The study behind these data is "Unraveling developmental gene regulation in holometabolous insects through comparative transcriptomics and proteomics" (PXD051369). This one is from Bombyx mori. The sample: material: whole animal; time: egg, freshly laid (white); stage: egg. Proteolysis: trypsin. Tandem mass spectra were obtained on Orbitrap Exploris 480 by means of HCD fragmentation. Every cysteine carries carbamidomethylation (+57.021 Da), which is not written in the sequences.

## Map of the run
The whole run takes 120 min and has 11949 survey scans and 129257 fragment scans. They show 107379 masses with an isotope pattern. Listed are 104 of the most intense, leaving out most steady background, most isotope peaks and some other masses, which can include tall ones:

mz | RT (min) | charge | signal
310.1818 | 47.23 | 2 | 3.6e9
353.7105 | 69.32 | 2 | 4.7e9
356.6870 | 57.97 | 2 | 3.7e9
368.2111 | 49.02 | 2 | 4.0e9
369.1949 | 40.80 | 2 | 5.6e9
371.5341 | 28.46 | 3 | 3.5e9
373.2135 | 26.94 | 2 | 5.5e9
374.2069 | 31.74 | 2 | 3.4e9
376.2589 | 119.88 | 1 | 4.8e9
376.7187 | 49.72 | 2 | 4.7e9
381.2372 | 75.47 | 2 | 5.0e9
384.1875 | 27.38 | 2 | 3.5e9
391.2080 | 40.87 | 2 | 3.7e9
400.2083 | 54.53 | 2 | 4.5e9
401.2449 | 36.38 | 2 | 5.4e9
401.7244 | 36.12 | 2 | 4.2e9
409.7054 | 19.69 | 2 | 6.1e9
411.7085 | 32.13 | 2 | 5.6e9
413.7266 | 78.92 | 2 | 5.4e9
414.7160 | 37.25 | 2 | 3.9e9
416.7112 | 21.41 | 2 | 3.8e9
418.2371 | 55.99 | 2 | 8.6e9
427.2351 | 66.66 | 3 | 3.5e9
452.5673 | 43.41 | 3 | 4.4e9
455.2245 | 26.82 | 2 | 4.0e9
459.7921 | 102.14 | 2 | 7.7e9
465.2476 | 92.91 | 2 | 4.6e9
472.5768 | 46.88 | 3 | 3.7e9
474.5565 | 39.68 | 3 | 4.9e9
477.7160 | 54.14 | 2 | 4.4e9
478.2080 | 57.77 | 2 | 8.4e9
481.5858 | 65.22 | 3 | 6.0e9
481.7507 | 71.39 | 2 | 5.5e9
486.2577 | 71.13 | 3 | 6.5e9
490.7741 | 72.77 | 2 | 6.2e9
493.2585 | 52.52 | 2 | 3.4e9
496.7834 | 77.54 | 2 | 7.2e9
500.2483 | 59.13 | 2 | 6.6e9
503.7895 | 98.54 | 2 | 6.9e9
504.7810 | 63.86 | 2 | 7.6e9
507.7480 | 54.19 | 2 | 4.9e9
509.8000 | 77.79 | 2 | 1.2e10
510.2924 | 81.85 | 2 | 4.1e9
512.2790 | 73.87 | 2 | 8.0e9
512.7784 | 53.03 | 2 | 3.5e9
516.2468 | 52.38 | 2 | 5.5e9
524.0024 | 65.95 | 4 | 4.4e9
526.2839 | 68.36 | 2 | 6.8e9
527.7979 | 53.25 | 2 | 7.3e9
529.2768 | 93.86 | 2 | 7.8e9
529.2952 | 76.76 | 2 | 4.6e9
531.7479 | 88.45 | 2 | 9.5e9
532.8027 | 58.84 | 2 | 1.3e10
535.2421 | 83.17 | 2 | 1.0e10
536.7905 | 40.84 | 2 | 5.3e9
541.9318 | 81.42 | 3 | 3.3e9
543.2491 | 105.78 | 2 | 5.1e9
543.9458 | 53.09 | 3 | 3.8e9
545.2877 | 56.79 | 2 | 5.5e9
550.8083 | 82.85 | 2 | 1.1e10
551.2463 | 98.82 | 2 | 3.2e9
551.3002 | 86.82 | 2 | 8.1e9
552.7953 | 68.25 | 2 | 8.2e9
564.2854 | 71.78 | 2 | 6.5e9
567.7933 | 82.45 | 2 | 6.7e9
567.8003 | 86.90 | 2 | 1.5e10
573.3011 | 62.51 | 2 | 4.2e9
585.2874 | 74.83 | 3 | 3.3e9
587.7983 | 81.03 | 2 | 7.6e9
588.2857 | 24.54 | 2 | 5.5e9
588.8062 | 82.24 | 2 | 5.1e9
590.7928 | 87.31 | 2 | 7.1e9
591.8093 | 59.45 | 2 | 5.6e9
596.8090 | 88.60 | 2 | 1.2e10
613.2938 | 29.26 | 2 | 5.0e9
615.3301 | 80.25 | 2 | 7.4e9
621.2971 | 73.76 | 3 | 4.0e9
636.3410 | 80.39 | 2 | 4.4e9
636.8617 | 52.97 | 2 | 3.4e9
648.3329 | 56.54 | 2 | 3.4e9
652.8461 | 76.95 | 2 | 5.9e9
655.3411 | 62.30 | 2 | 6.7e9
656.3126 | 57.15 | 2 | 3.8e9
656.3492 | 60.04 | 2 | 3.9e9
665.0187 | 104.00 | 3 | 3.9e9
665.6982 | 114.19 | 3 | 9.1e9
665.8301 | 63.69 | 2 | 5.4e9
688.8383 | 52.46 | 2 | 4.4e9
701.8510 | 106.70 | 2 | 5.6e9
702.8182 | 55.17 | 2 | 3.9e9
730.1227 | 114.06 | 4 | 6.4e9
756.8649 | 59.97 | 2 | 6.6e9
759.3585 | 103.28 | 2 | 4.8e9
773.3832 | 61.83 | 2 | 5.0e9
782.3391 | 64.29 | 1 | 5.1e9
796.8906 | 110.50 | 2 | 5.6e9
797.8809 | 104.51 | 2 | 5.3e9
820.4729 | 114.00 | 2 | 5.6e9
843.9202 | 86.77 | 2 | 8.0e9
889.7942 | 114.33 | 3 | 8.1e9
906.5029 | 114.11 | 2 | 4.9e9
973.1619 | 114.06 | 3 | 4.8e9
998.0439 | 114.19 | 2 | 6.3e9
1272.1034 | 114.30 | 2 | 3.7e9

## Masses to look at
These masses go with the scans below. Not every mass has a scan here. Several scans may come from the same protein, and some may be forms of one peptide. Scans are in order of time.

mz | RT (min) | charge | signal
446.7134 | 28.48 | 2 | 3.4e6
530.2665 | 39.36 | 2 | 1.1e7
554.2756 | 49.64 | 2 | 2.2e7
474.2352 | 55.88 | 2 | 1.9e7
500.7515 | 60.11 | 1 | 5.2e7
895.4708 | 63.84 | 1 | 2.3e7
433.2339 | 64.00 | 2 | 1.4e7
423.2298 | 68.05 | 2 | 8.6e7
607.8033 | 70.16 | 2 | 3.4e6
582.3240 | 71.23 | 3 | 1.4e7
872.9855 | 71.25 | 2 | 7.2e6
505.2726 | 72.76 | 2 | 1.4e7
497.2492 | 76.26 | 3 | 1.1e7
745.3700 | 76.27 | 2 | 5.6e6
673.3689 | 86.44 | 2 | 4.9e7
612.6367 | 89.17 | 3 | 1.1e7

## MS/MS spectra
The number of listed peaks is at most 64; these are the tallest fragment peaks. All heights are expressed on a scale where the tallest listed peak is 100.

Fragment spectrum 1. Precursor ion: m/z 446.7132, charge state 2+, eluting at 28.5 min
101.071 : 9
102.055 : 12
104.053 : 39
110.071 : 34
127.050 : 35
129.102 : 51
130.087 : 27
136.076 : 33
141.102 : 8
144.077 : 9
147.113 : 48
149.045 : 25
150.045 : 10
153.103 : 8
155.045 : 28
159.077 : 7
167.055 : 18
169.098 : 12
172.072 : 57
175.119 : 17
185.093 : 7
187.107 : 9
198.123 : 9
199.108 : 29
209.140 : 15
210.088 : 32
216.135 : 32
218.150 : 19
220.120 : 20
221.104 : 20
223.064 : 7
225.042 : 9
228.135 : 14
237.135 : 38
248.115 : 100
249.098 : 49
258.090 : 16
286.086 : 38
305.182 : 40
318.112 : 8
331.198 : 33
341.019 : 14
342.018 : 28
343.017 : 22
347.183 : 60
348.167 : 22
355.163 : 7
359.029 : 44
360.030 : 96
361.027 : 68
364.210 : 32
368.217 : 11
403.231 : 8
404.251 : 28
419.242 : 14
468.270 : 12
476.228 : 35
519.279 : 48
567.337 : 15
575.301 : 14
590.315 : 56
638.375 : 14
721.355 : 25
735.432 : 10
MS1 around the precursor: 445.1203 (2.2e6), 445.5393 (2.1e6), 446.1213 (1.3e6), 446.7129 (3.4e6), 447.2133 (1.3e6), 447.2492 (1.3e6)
Labelled peaks: 147.113 (y_1+ +K), 218.150 (y_2+ +A), 305.182 (y_3+ +S), 404.251 (y_4+ +V), 519.279 (y_5+ +D), 590.315 (y_6+ +A), 721.355 (y_7+ +M), 172.072 (b_2+ +GN), 129.102 (y_1-H2O+), 130.087 (y_1-NH3+), 155.045 (b_2-NH3+), 286.086 (b_3-NH3+), 144.077 (a_2+), 318.112 (int MAD), 104.053 (imm M)
Likeliest peptide: GNMADVSAK [99%]
Source protein: Uncharacterized protein (A0A8R1WJ16)

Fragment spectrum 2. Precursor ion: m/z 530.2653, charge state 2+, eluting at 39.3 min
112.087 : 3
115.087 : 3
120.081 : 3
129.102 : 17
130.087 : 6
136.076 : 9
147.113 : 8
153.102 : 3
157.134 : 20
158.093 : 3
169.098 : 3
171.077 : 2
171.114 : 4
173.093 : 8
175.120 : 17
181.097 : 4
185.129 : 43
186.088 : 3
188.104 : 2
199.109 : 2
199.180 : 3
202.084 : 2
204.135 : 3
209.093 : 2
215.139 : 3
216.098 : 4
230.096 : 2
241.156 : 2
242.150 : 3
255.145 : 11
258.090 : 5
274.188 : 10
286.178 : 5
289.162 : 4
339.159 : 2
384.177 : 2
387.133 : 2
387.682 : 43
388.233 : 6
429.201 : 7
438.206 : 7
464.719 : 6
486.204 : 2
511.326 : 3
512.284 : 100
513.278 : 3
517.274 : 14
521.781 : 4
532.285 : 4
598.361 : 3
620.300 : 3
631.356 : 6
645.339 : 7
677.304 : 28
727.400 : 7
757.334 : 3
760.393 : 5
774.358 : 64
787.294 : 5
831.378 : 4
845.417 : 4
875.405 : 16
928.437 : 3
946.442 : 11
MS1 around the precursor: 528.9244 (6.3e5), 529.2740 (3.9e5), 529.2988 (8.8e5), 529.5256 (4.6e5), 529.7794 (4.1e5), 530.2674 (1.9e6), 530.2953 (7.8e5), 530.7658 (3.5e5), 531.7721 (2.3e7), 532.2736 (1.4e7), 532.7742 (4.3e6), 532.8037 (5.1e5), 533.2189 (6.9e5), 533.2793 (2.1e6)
Labelled peaks: 175.120 (y_1+ +R), 289.162 (y_2+ +N), 388.233 (y_3+ +V), 517.274 (y_4+ +E), 677.304 (y_5+ +C), 339.159 (y_5++), 774.358 (y_6+ +P), 387.682 (y_6++), 875.405 (y_7+ +T), 438.206 (y_7++), 946.442 (y_8+ +A), 185.129 (b_2+ +IA), 286.178 (b_3+ +T), 158.093 (y_1-NH3+), 757.334 (y_6-NH3+), 429.201 (y_7-H2O++), 928.437 (y_8-H2O+), 464.719 (y_8-H2O++), 157.134 (a_2+), 171.114 (int TP-CO), 173.093 (int AT), 181.097 (int TP-H2O), 199.109 (int TP), 230.096 (int PC-CO), 258.090 (int PC), 387.133 (int PCE), 486.204 (int PCEV), 112.087 (imm R-NH3)
Likeliest peptide: IATPCEVNR [99%]
Source protein: Uncharacterized protein (A0A8R1WJ16)

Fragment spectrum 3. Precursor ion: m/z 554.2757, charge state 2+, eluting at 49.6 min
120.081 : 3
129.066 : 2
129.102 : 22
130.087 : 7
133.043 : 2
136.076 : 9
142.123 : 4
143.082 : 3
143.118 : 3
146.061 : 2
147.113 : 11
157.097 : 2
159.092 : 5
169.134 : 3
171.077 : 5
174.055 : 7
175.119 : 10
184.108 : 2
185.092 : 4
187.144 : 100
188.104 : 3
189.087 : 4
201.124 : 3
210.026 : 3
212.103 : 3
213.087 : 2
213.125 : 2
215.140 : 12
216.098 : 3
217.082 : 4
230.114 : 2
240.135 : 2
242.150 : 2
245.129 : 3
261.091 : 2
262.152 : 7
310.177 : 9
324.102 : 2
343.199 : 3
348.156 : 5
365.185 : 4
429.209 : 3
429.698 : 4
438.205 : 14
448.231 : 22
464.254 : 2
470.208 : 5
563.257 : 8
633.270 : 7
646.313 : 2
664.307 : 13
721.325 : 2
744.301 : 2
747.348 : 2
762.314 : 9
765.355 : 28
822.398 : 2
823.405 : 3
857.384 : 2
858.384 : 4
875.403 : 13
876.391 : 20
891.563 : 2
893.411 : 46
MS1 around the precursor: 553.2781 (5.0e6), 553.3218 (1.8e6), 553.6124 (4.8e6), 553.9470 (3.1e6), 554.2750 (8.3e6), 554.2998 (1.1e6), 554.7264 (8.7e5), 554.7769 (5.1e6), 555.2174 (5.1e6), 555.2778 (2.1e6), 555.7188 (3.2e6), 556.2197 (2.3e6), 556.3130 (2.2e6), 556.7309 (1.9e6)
Labelled peaks: 175.119 (y_1+ +R), 262.152 (y_2+ +S), 448.231 (y_3+ +W), 563.257 (y_4+ +D), 664.307 (y_5+ +T), 765.355 (y_6+ +T), 893.411 (y_7+ +Q), 215.140 (b_2+ +TI), 343.199 (b_3+ +Q), 747.348 (y_6-H2O+), 875.403 (y_7-H2O+), 876.391 (y_7-NH3+), 438.205 (y_7-H2O++), 187.144 (a_2+), 189.087 (int TD-CO), 212.103 (int QT-H2O), 217.082 (int TD), 230.114 (int QT), 242.150 (int IQ), 159.092 (imm W)
Likeliest peptide: TIQTTDWSR [99%]
Source protein: Uncharacterized protein (A0A8R1WJ16)

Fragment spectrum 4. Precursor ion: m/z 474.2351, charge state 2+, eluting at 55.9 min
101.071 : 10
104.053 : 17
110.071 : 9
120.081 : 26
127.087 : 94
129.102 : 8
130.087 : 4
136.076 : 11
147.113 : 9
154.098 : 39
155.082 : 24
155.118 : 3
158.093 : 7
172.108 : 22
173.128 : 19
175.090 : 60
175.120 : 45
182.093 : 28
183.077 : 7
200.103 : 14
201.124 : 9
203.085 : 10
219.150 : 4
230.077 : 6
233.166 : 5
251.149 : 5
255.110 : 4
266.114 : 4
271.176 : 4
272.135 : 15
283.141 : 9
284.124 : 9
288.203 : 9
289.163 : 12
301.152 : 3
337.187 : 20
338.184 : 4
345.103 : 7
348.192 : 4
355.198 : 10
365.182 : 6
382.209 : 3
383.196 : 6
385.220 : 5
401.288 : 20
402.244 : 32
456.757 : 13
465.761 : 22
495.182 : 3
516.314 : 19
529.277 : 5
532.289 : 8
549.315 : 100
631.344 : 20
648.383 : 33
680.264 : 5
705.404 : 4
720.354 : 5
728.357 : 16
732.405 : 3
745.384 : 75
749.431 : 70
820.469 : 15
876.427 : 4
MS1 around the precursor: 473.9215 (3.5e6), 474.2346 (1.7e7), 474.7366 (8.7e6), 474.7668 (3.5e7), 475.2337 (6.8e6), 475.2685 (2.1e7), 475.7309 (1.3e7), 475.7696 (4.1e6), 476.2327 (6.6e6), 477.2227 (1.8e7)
Labelled peaks: 175.120 (y_1+ +R), 288.203 (y_2+ +L), 401.288 (y_3+ +I), 516.314 (y_4+ +D), 631.344 (y_5+ +D), 745.384 (y_6+ +N), 876.427 (y_7+ +M), 203.085 (b_2+ +AM), 158.093 (y_1-NH3+), 271.176 (y_2-NH3+), 728.357 (y_6-NH3+), 175.090 (a_2+), 345.103 (int NDD), 104.053 (imm M)
Likeliest peptide: AMNDDILR [99%]
Source protein: Uncharacterized protein (A0A8R1WJ16)
Apparently also in the isolation window: QATVFLNR, charge 2, m/z 474.77; its peaks: 200.103 (b_2+), 289.163 (y_2+), 301.152 (b_3+), 402.244 (y_3+), 549.315 (y_4+), 648.383 (y_5+), 749.431 (y_6+), 820.469 (y_7+)

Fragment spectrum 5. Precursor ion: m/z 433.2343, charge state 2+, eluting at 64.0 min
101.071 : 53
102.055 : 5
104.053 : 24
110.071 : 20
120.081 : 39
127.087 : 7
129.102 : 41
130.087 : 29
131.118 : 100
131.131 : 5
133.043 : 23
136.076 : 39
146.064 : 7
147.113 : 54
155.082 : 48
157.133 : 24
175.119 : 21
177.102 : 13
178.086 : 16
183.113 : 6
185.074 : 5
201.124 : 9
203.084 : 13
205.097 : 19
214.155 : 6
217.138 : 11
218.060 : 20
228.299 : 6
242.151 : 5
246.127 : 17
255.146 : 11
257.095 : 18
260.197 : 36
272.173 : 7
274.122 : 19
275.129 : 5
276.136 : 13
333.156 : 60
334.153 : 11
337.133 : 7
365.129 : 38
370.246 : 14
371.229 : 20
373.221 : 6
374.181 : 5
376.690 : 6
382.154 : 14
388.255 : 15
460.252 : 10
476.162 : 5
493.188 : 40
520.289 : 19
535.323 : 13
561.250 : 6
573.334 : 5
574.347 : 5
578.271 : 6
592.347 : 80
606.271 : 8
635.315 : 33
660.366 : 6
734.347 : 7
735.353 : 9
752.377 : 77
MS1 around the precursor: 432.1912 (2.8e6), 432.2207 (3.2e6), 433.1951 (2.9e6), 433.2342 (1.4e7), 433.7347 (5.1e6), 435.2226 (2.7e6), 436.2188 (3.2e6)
Labelled peaks: 147.113 (y_1+ +K), 260.197 (y_2+ +I), 388.255 (y_3+ +Q), 535.323 (y_4+ +F), 592.347 (y_5+ +G), 752.377 (y_6+ +C), 376.690 (y_6++), 274.122 (b_2+ +LC), 606.271 (b_5+ +GFQ), 129.102 (y_1-H2O+), 130.087 (y_1-NH3+), 370.246 (y_3-H2O+), 371.229 (y_3-NH3+), 735.353 (y_6-NH3+), 246.127 (a_2+), 333.156 (int GFQ), 365.129 (int CGF), 493.188 (int CGFQ), 101.071 (imm Q), 120.081 (imm F), 133.043 (imm C(cam))
Likeliest peptide: LCGFQIK [99%]
Source protein: Uncharacterized protein (A0A8R1WJ16)

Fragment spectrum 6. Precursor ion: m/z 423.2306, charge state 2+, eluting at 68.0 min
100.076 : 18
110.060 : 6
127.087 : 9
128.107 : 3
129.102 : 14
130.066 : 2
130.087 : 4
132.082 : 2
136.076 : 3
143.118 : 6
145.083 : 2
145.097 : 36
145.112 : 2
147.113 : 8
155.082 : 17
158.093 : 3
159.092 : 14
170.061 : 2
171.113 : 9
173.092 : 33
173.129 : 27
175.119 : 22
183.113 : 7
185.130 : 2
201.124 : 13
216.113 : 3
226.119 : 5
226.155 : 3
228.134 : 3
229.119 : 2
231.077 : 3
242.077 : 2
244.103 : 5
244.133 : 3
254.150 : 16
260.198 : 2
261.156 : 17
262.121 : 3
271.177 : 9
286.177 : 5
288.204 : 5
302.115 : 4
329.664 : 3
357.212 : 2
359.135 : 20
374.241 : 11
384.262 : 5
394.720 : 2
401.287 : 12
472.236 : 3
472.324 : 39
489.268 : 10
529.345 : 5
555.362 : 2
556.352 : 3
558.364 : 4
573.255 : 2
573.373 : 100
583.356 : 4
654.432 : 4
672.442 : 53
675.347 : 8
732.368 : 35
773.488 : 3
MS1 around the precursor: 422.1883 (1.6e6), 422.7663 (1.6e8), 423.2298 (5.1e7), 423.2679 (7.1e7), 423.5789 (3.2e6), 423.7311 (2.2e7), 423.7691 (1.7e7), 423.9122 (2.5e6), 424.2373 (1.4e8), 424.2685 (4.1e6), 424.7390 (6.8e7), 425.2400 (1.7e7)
Labelled peaks: 147.113 (y_1+ +K), 261.156 (y_2+ +N), 374.241 (y_3+ +L), 489.268 (y_4+ +D), 675.347 (y_5+ +W), 732.368 (y_6+ +G), 171.113 (b_2+ +IG), 129.102 (y_1-H2O+), 130.087 (y_1-NH3+), 357.212 (y_3-NH3+), 329.664 (y_5-NH3++), 143.118 (a_2+), 159.092 (imm W)
Likeliest peptide: IGWDLNK [99%]
Source protein: Uncharacterized protein (A0A8R1WJ16)

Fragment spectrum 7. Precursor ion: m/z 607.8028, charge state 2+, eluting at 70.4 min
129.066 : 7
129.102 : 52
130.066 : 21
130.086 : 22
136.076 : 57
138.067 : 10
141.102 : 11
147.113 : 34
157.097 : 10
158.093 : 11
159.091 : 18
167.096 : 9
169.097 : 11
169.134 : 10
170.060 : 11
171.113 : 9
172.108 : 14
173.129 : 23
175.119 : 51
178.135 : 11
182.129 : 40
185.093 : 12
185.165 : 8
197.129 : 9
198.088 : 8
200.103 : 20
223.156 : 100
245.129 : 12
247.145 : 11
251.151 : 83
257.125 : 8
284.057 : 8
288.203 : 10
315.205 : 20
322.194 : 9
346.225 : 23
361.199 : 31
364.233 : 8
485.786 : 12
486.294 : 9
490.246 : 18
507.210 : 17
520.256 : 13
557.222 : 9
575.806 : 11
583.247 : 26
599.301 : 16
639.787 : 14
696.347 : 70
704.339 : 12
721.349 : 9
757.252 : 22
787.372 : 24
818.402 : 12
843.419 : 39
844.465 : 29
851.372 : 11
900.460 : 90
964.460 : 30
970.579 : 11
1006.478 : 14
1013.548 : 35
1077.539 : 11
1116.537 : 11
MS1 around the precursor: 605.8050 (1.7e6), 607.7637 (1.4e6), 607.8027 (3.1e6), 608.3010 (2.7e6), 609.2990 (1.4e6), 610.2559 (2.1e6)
Labelled peaks: 175.119 (y_1+ +R), 361.199 (y_2+ +W), 490.246 (y_3+ +E), 704.339 (y_5+ +VD), 851.372 (y_6+ +M(+15.99)), 964.460 (y_7+ +L), 1077.539 (y_8+ +L), 251.151 (b_2+ +HL), 364.233 (b_3+ +L), 158.093 (y_1-NH3+), 787.372 (y_6-CH4SO+), 900.460 (y_7-CH4SO+), 1013.548 (y_8-CH4SO+), 346.225 (b_3-H2O+), 223.156 (a_2+), 575.806 (parent-CH4SO++), 159.091 (imm W)
Likeliest peptide: HLLM(+15.99)VDEWR [99%]
Source protein: Uncharacterized protein (A0A8R1WJ16)

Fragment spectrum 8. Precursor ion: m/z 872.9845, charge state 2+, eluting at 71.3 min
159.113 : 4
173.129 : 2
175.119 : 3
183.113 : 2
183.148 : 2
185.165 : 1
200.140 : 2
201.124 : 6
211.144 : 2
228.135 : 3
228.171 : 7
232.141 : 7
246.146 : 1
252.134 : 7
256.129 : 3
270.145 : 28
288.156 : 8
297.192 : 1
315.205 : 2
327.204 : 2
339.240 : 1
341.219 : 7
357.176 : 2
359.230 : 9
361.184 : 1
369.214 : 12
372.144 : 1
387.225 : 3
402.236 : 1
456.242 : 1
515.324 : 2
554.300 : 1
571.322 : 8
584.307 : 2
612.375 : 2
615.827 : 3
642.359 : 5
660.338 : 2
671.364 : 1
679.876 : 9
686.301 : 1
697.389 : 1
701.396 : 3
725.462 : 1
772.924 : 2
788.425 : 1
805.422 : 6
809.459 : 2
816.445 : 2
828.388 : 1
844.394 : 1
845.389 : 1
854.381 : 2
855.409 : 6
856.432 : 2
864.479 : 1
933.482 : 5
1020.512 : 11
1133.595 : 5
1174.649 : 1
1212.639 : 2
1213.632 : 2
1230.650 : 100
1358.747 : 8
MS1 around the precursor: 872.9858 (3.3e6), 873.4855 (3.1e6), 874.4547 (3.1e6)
Labelled peaks: 175.119 (y_1+ +R), 232.141 (y_2+ +G), 361.184 (y_3+ +E), 571.322 (y_5+ +PI), 642.359 (y_6+ +A), 805.422 (y_7+ +Y), 933.482 (y_8+ +Q), 1020.512 (y_9+ +S), 1133.595 (y_10+ +L), 1230.650 (y_11+ +P), 615.827 (y_11++), 1358.747 (y_12+ +K), 679.876 (y_12++), 772.924 (y_14++ +SV), 816.445 (y_15++ +S), 201.124 (b_2+ +IS), 288.156 (b_3+ +S), 387.225 (b_4+ +V), 515.324 (b_5+ +K), 612.375 (b_6+ +P), 725.462 (b_7+ +L), 1174.649 (b_11+), 554.300 (y_5-NH3+), 1212.639 (y_11-H2O+), 1213.632 (y_11-NH3+), 671.364 (y_12-NH3++), 183.113 (b_2-H2O+), 270.145 (b_3-H2O+), 369.214 (b_4-H2O+), 173.129 (a_2+), 359.230 (a_4+), 864.479 (parent-NH3++), 183.148 (int PL-CO), 211.144 (int PL), 228.171 (int VK), 297.192 (int SVK-H2O), 315.205 (int SVK), 339.240 (int KPL), 402.236 (int SSVK), 660.338 (int PLSQYA)
Likeliest peptide: ISSVKPLSQYAPIEGR [99%]
Source protein: Uncharacterized protein (A0A8R1WJ16)

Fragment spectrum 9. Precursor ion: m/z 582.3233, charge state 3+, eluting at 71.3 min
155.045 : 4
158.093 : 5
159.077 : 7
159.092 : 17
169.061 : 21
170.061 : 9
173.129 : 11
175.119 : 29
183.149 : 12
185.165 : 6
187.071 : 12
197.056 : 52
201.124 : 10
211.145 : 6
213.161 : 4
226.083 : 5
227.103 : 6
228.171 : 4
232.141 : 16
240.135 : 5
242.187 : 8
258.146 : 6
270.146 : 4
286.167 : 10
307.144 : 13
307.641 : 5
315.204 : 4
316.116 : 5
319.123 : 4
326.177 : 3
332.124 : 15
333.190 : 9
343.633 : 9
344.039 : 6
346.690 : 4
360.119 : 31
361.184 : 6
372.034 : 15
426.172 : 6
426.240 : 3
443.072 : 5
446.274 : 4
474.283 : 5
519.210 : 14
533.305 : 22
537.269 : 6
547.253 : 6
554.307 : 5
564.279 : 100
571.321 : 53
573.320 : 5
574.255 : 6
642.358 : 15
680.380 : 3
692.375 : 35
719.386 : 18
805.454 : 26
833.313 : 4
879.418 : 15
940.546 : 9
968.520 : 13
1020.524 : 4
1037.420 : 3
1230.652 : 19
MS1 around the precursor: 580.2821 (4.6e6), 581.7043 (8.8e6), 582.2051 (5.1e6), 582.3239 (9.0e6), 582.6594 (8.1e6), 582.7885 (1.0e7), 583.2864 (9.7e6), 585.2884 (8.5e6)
Same neutral mass as scan 8, at another charge and at about the same time. Recurring here: that scan's b_2+, y_1+, y_2+, y_3+, y_5+, y_6+ and y_11+.
Labelled peaks: 175.119 (y_1+ +R), 232.141 (y_2+ +G), 361.184 (y_3+ +E), 571.321 (y_5+ +PI), 286.167 (y_5++), 642.358 (y_6+ +A), 1230.652 (y_11+), 201.124 (b_2+ +IS), 940.546 (b_9+), 158.093 (y_1-NH3+), 270.146 (b_3-H2O+), 173.129 (a_2+), 315.204 (int SVK)
Likeliest peptide: ISSVKPLSQYAPIEGR [99%]
Source protein: Uncharacterized protein (A0A8R1WJ16)

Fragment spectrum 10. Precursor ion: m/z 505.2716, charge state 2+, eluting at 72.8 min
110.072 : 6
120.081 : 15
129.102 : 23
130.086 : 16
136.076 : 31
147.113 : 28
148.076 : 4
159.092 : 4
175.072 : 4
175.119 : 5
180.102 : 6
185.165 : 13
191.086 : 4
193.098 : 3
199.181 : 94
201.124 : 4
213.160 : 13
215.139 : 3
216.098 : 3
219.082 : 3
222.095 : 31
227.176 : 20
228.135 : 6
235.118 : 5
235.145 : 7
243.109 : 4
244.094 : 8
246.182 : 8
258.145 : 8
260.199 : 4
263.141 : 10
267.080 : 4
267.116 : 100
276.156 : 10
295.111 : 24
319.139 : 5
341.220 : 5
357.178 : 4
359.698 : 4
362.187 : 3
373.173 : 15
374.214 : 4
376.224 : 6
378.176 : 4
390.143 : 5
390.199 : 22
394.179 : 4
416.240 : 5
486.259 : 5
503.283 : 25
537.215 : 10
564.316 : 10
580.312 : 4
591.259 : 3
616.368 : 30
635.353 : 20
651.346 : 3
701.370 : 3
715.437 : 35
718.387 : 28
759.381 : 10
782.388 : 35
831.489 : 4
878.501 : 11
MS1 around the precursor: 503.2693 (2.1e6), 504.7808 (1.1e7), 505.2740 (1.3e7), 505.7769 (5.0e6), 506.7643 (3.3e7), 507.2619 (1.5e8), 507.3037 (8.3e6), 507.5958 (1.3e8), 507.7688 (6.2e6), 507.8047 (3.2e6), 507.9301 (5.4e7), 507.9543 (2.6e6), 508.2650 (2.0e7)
Labelled peaks: 147.113 (y_1+ +K), 276.156 (y_2+ +E), 390.199 (y_3+ +N), 503.283 (y_4+ +L), 616.368 (y_5+ +L), 715.437 (y_6+ +V), 878.501 (y_7+ +Y), 295.111 (b_2+ +MY), 394.179 (b_3+ +V), 129.102 (y_1-H2O+), 130.086 (y_1-NH3+), 258.145 (y_2-H2O+), 373.173 (y_3-NH3+), 486.259 (y_4-NH3+), 267.116 (a_2+), 185.165 (int VL-CO), 199.181 (int LL-CO), 213.160 (int VL), 216.098 (int NE-CO), 227.176 (int LL), 228.135 (int LN), 235.145 (int YV-CO), 244.094 (int NE), 263.141 (int YV), 341.220 (int LLN), 357.178 (int LNE), 376.224 (int YVL), 136.076 (imm Y)
Likeliest peptide: MYVLLNEK [99%]
Source protein: Uncharacterized protein (A0A8R1WJ16)

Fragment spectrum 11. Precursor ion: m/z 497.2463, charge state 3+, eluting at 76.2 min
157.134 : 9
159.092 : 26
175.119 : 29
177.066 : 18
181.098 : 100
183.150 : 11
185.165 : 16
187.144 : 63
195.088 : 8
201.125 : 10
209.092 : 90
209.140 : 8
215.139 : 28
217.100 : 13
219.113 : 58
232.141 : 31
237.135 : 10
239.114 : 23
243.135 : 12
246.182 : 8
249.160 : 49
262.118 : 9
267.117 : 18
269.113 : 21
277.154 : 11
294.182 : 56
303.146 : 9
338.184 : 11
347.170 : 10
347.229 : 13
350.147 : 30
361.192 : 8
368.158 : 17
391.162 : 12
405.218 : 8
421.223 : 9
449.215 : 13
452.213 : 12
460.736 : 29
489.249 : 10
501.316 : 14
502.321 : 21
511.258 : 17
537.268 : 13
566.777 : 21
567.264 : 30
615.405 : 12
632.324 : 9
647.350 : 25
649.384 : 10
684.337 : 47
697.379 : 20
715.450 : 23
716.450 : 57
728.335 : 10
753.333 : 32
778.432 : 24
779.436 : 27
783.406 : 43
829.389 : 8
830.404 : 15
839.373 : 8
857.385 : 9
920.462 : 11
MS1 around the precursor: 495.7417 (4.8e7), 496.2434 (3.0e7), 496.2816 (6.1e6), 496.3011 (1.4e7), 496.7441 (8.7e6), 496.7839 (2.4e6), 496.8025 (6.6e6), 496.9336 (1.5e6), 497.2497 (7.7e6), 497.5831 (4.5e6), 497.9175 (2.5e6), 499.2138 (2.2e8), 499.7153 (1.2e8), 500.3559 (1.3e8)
Labelled peaks: 294.182 (y_2+ +FK), 537.268 (y_4+ +NE), 684.337 (y_5+ +F), 783.406 (y_6+ +V), 920.462 (y_7+ +H), 460.736 (y_7++), 511.258 (y_8++ +T), 632.324 (y_10++ +IE), 277.154 (y_2-NH3+), 405.218 (y_3-H2O+), 566.777 (y_9-H2O++), 567.264 (y_9-NH3++), 209.092 (b_2-H2O+), 338.184 (int THV), 350.147 (int ETH-H2O), 368.158 (int ETH), 391.162 (int FNE)
Likeliest peptide: EPIETHVFNEFK [90%]
Source protein: Uncharacterized protein (A0A8R1WJ16)

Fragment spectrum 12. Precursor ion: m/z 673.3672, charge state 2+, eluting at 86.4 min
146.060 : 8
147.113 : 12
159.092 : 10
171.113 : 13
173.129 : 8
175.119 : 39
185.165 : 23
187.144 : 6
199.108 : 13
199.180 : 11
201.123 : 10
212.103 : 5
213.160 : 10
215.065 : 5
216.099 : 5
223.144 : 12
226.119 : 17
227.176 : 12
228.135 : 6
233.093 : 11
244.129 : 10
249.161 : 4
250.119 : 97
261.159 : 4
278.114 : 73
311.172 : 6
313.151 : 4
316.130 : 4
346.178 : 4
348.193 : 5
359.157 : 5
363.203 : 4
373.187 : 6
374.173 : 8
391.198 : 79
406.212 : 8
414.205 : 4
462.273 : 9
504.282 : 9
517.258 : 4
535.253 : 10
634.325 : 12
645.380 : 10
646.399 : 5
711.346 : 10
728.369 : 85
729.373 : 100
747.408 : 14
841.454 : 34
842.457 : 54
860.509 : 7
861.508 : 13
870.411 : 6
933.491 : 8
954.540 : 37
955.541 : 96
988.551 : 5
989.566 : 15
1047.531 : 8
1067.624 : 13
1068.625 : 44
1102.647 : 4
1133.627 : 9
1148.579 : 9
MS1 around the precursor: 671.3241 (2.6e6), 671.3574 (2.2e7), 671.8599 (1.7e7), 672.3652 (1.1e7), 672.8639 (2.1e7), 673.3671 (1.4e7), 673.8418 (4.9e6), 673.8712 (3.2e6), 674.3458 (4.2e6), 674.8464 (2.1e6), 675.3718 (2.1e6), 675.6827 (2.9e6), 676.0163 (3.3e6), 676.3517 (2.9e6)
Labelled peaks: 175.119 (y_1+ +R), 728.369 (y_6+), 841.454 (y_7+ +I), 954.540 (y_8+ +I), 1067.624 (y_9+ +I), 278.114 (b_2+ +NY), 391.198 (b_3+ +I), 504.282 (b_4+ +I), 711.346 (y_6-NH3+), 373.187 (b_3-H2O+), 374.173 (b_3-NH3+), 250.119 (a_2+), 363.203 (a_3+), 199.180 (int II-CO), 212.103 (int PN), 227.176 (int II), 228.135 (int VQ), 311.172 (int PNV), 729.373 (y_6+ isotope), 842.457 (y_7+ isotope), 955.541 (y_8+ isotope), 1068.625 (y_9+ isotope)
Likeliest peptide: NYIIIPNVQDR picked at isotope +1 [99%]
Source protein: Uncharacterized protein (A0A8R1WJ16)

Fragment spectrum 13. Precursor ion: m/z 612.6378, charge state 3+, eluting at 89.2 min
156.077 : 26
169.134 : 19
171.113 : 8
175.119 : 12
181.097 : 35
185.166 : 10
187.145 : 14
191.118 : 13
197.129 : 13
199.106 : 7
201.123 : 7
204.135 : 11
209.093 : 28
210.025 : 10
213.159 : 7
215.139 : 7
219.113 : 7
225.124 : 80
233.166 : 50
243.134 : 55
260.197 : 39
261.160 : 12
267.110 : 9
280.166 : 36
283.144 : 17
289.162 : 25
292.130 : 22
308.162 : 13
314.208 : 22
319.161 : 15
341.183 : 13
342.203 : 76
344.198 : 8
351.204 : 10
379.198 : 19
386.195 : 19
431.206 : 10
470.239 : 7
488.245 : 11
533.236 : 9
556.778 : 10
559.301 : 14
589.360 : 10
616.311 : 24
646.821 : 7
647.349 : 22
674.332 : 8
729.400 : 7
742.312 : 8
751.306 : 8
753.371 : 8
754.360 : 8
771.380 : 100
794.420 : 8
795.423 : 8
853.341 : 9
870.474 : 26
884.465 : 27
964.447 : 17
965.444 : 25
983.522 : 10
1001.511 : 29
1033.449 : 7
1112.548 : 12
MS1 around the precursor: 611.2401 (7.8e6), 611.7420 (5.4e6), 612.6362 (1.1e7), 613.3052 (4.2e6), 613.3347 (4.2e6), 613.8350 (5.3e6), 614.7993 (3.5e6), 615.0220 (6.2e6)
Labelled peaks: 260.197 (y_2+ +LK), 589.360 (y_5+ +TLD), 870.474 (y_8+ +GSH), 1001.511 (y_9+ +M), 646.821 (y_11++ +YQ), 1112.548 (y_10-NH3+), 556.778 (y_10-NH3++), 209.093 (b_2-H2O+), 308.162 (b_3-H2O+), 379.198 (b_4-H2O+), 199.106 (a_2+)
Likeliest peptide: EPVAFYQMGSHTLDLK [90%]
Source protein: Uncharacterized protein (A0A8R1WJ16)

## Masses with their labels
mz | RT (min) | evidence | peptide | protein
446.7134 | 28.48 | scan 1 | GNMADVSAK | Uncharacterized protein (A0A8R1WJ16)
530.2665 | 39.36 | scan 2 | IATPCEVNR | Uncharacterized protein (A0A8R1WJ16)
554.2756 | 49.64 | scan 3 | TIQTTDWSR | Uncharacterized protein (A0A8R1WJ16)
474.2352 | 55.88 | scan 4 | AMNDDILR | Uncharacterized protein (A0A8R1WJ16)
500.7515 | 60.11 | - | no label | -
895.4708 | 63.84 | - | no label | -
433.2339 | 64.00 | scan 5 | LCGFQIK | Uncharacterized protein (A0A8R1WJ16)
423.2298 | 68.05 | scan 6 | IGWDLNK | Uncharacterized protein (A0A8R1WJ16)
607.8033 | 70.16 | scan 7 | HLLM(+15.99)VDEWR | Uncharacterized protein (A0A8R1WJ16)
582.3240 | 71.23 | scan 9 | ISSVKPLSQYAPIEGR | Uncharacterized protein (A0A8R1WJ16)
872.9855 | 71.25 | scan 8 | ISSVKPLSQYAPIEGR | Uncharacterized protein (A0A8R1WJ16)
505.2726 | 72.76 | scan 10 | MYVLLNEK | Uncharacterized protein (A0A8R1WJ16)
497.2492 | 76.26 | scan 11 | EPIETHVFNEFK | Uncharacterized protein (A0A8R1WJ16)
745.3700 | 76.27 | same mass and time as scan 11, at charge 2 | EPIETHVFNEFK | Uncharacterized protein (A0A8R1WJ16)
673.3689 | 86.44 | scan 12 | NYIIIPNVQDR picked at isotope +1 | Uncharacterized protein (A0A8R1WJ16)
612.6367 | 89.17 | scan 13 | EPVAFYQMGSHTLDLK | Uncharacterized protein (A0A8R1WJ16)

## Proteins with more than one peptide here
- Scans 1, 2, 3, 4, 5, 6, 7, 8, 9, 10, 11, 12 and 13: 12 peptides of Uncharacterized protein (A0A8R1WJ16). These scans cover residues 197-205, 276-284, 286-308, 338-348, 350-365, 403-423 and 452-483 of its 570 residues.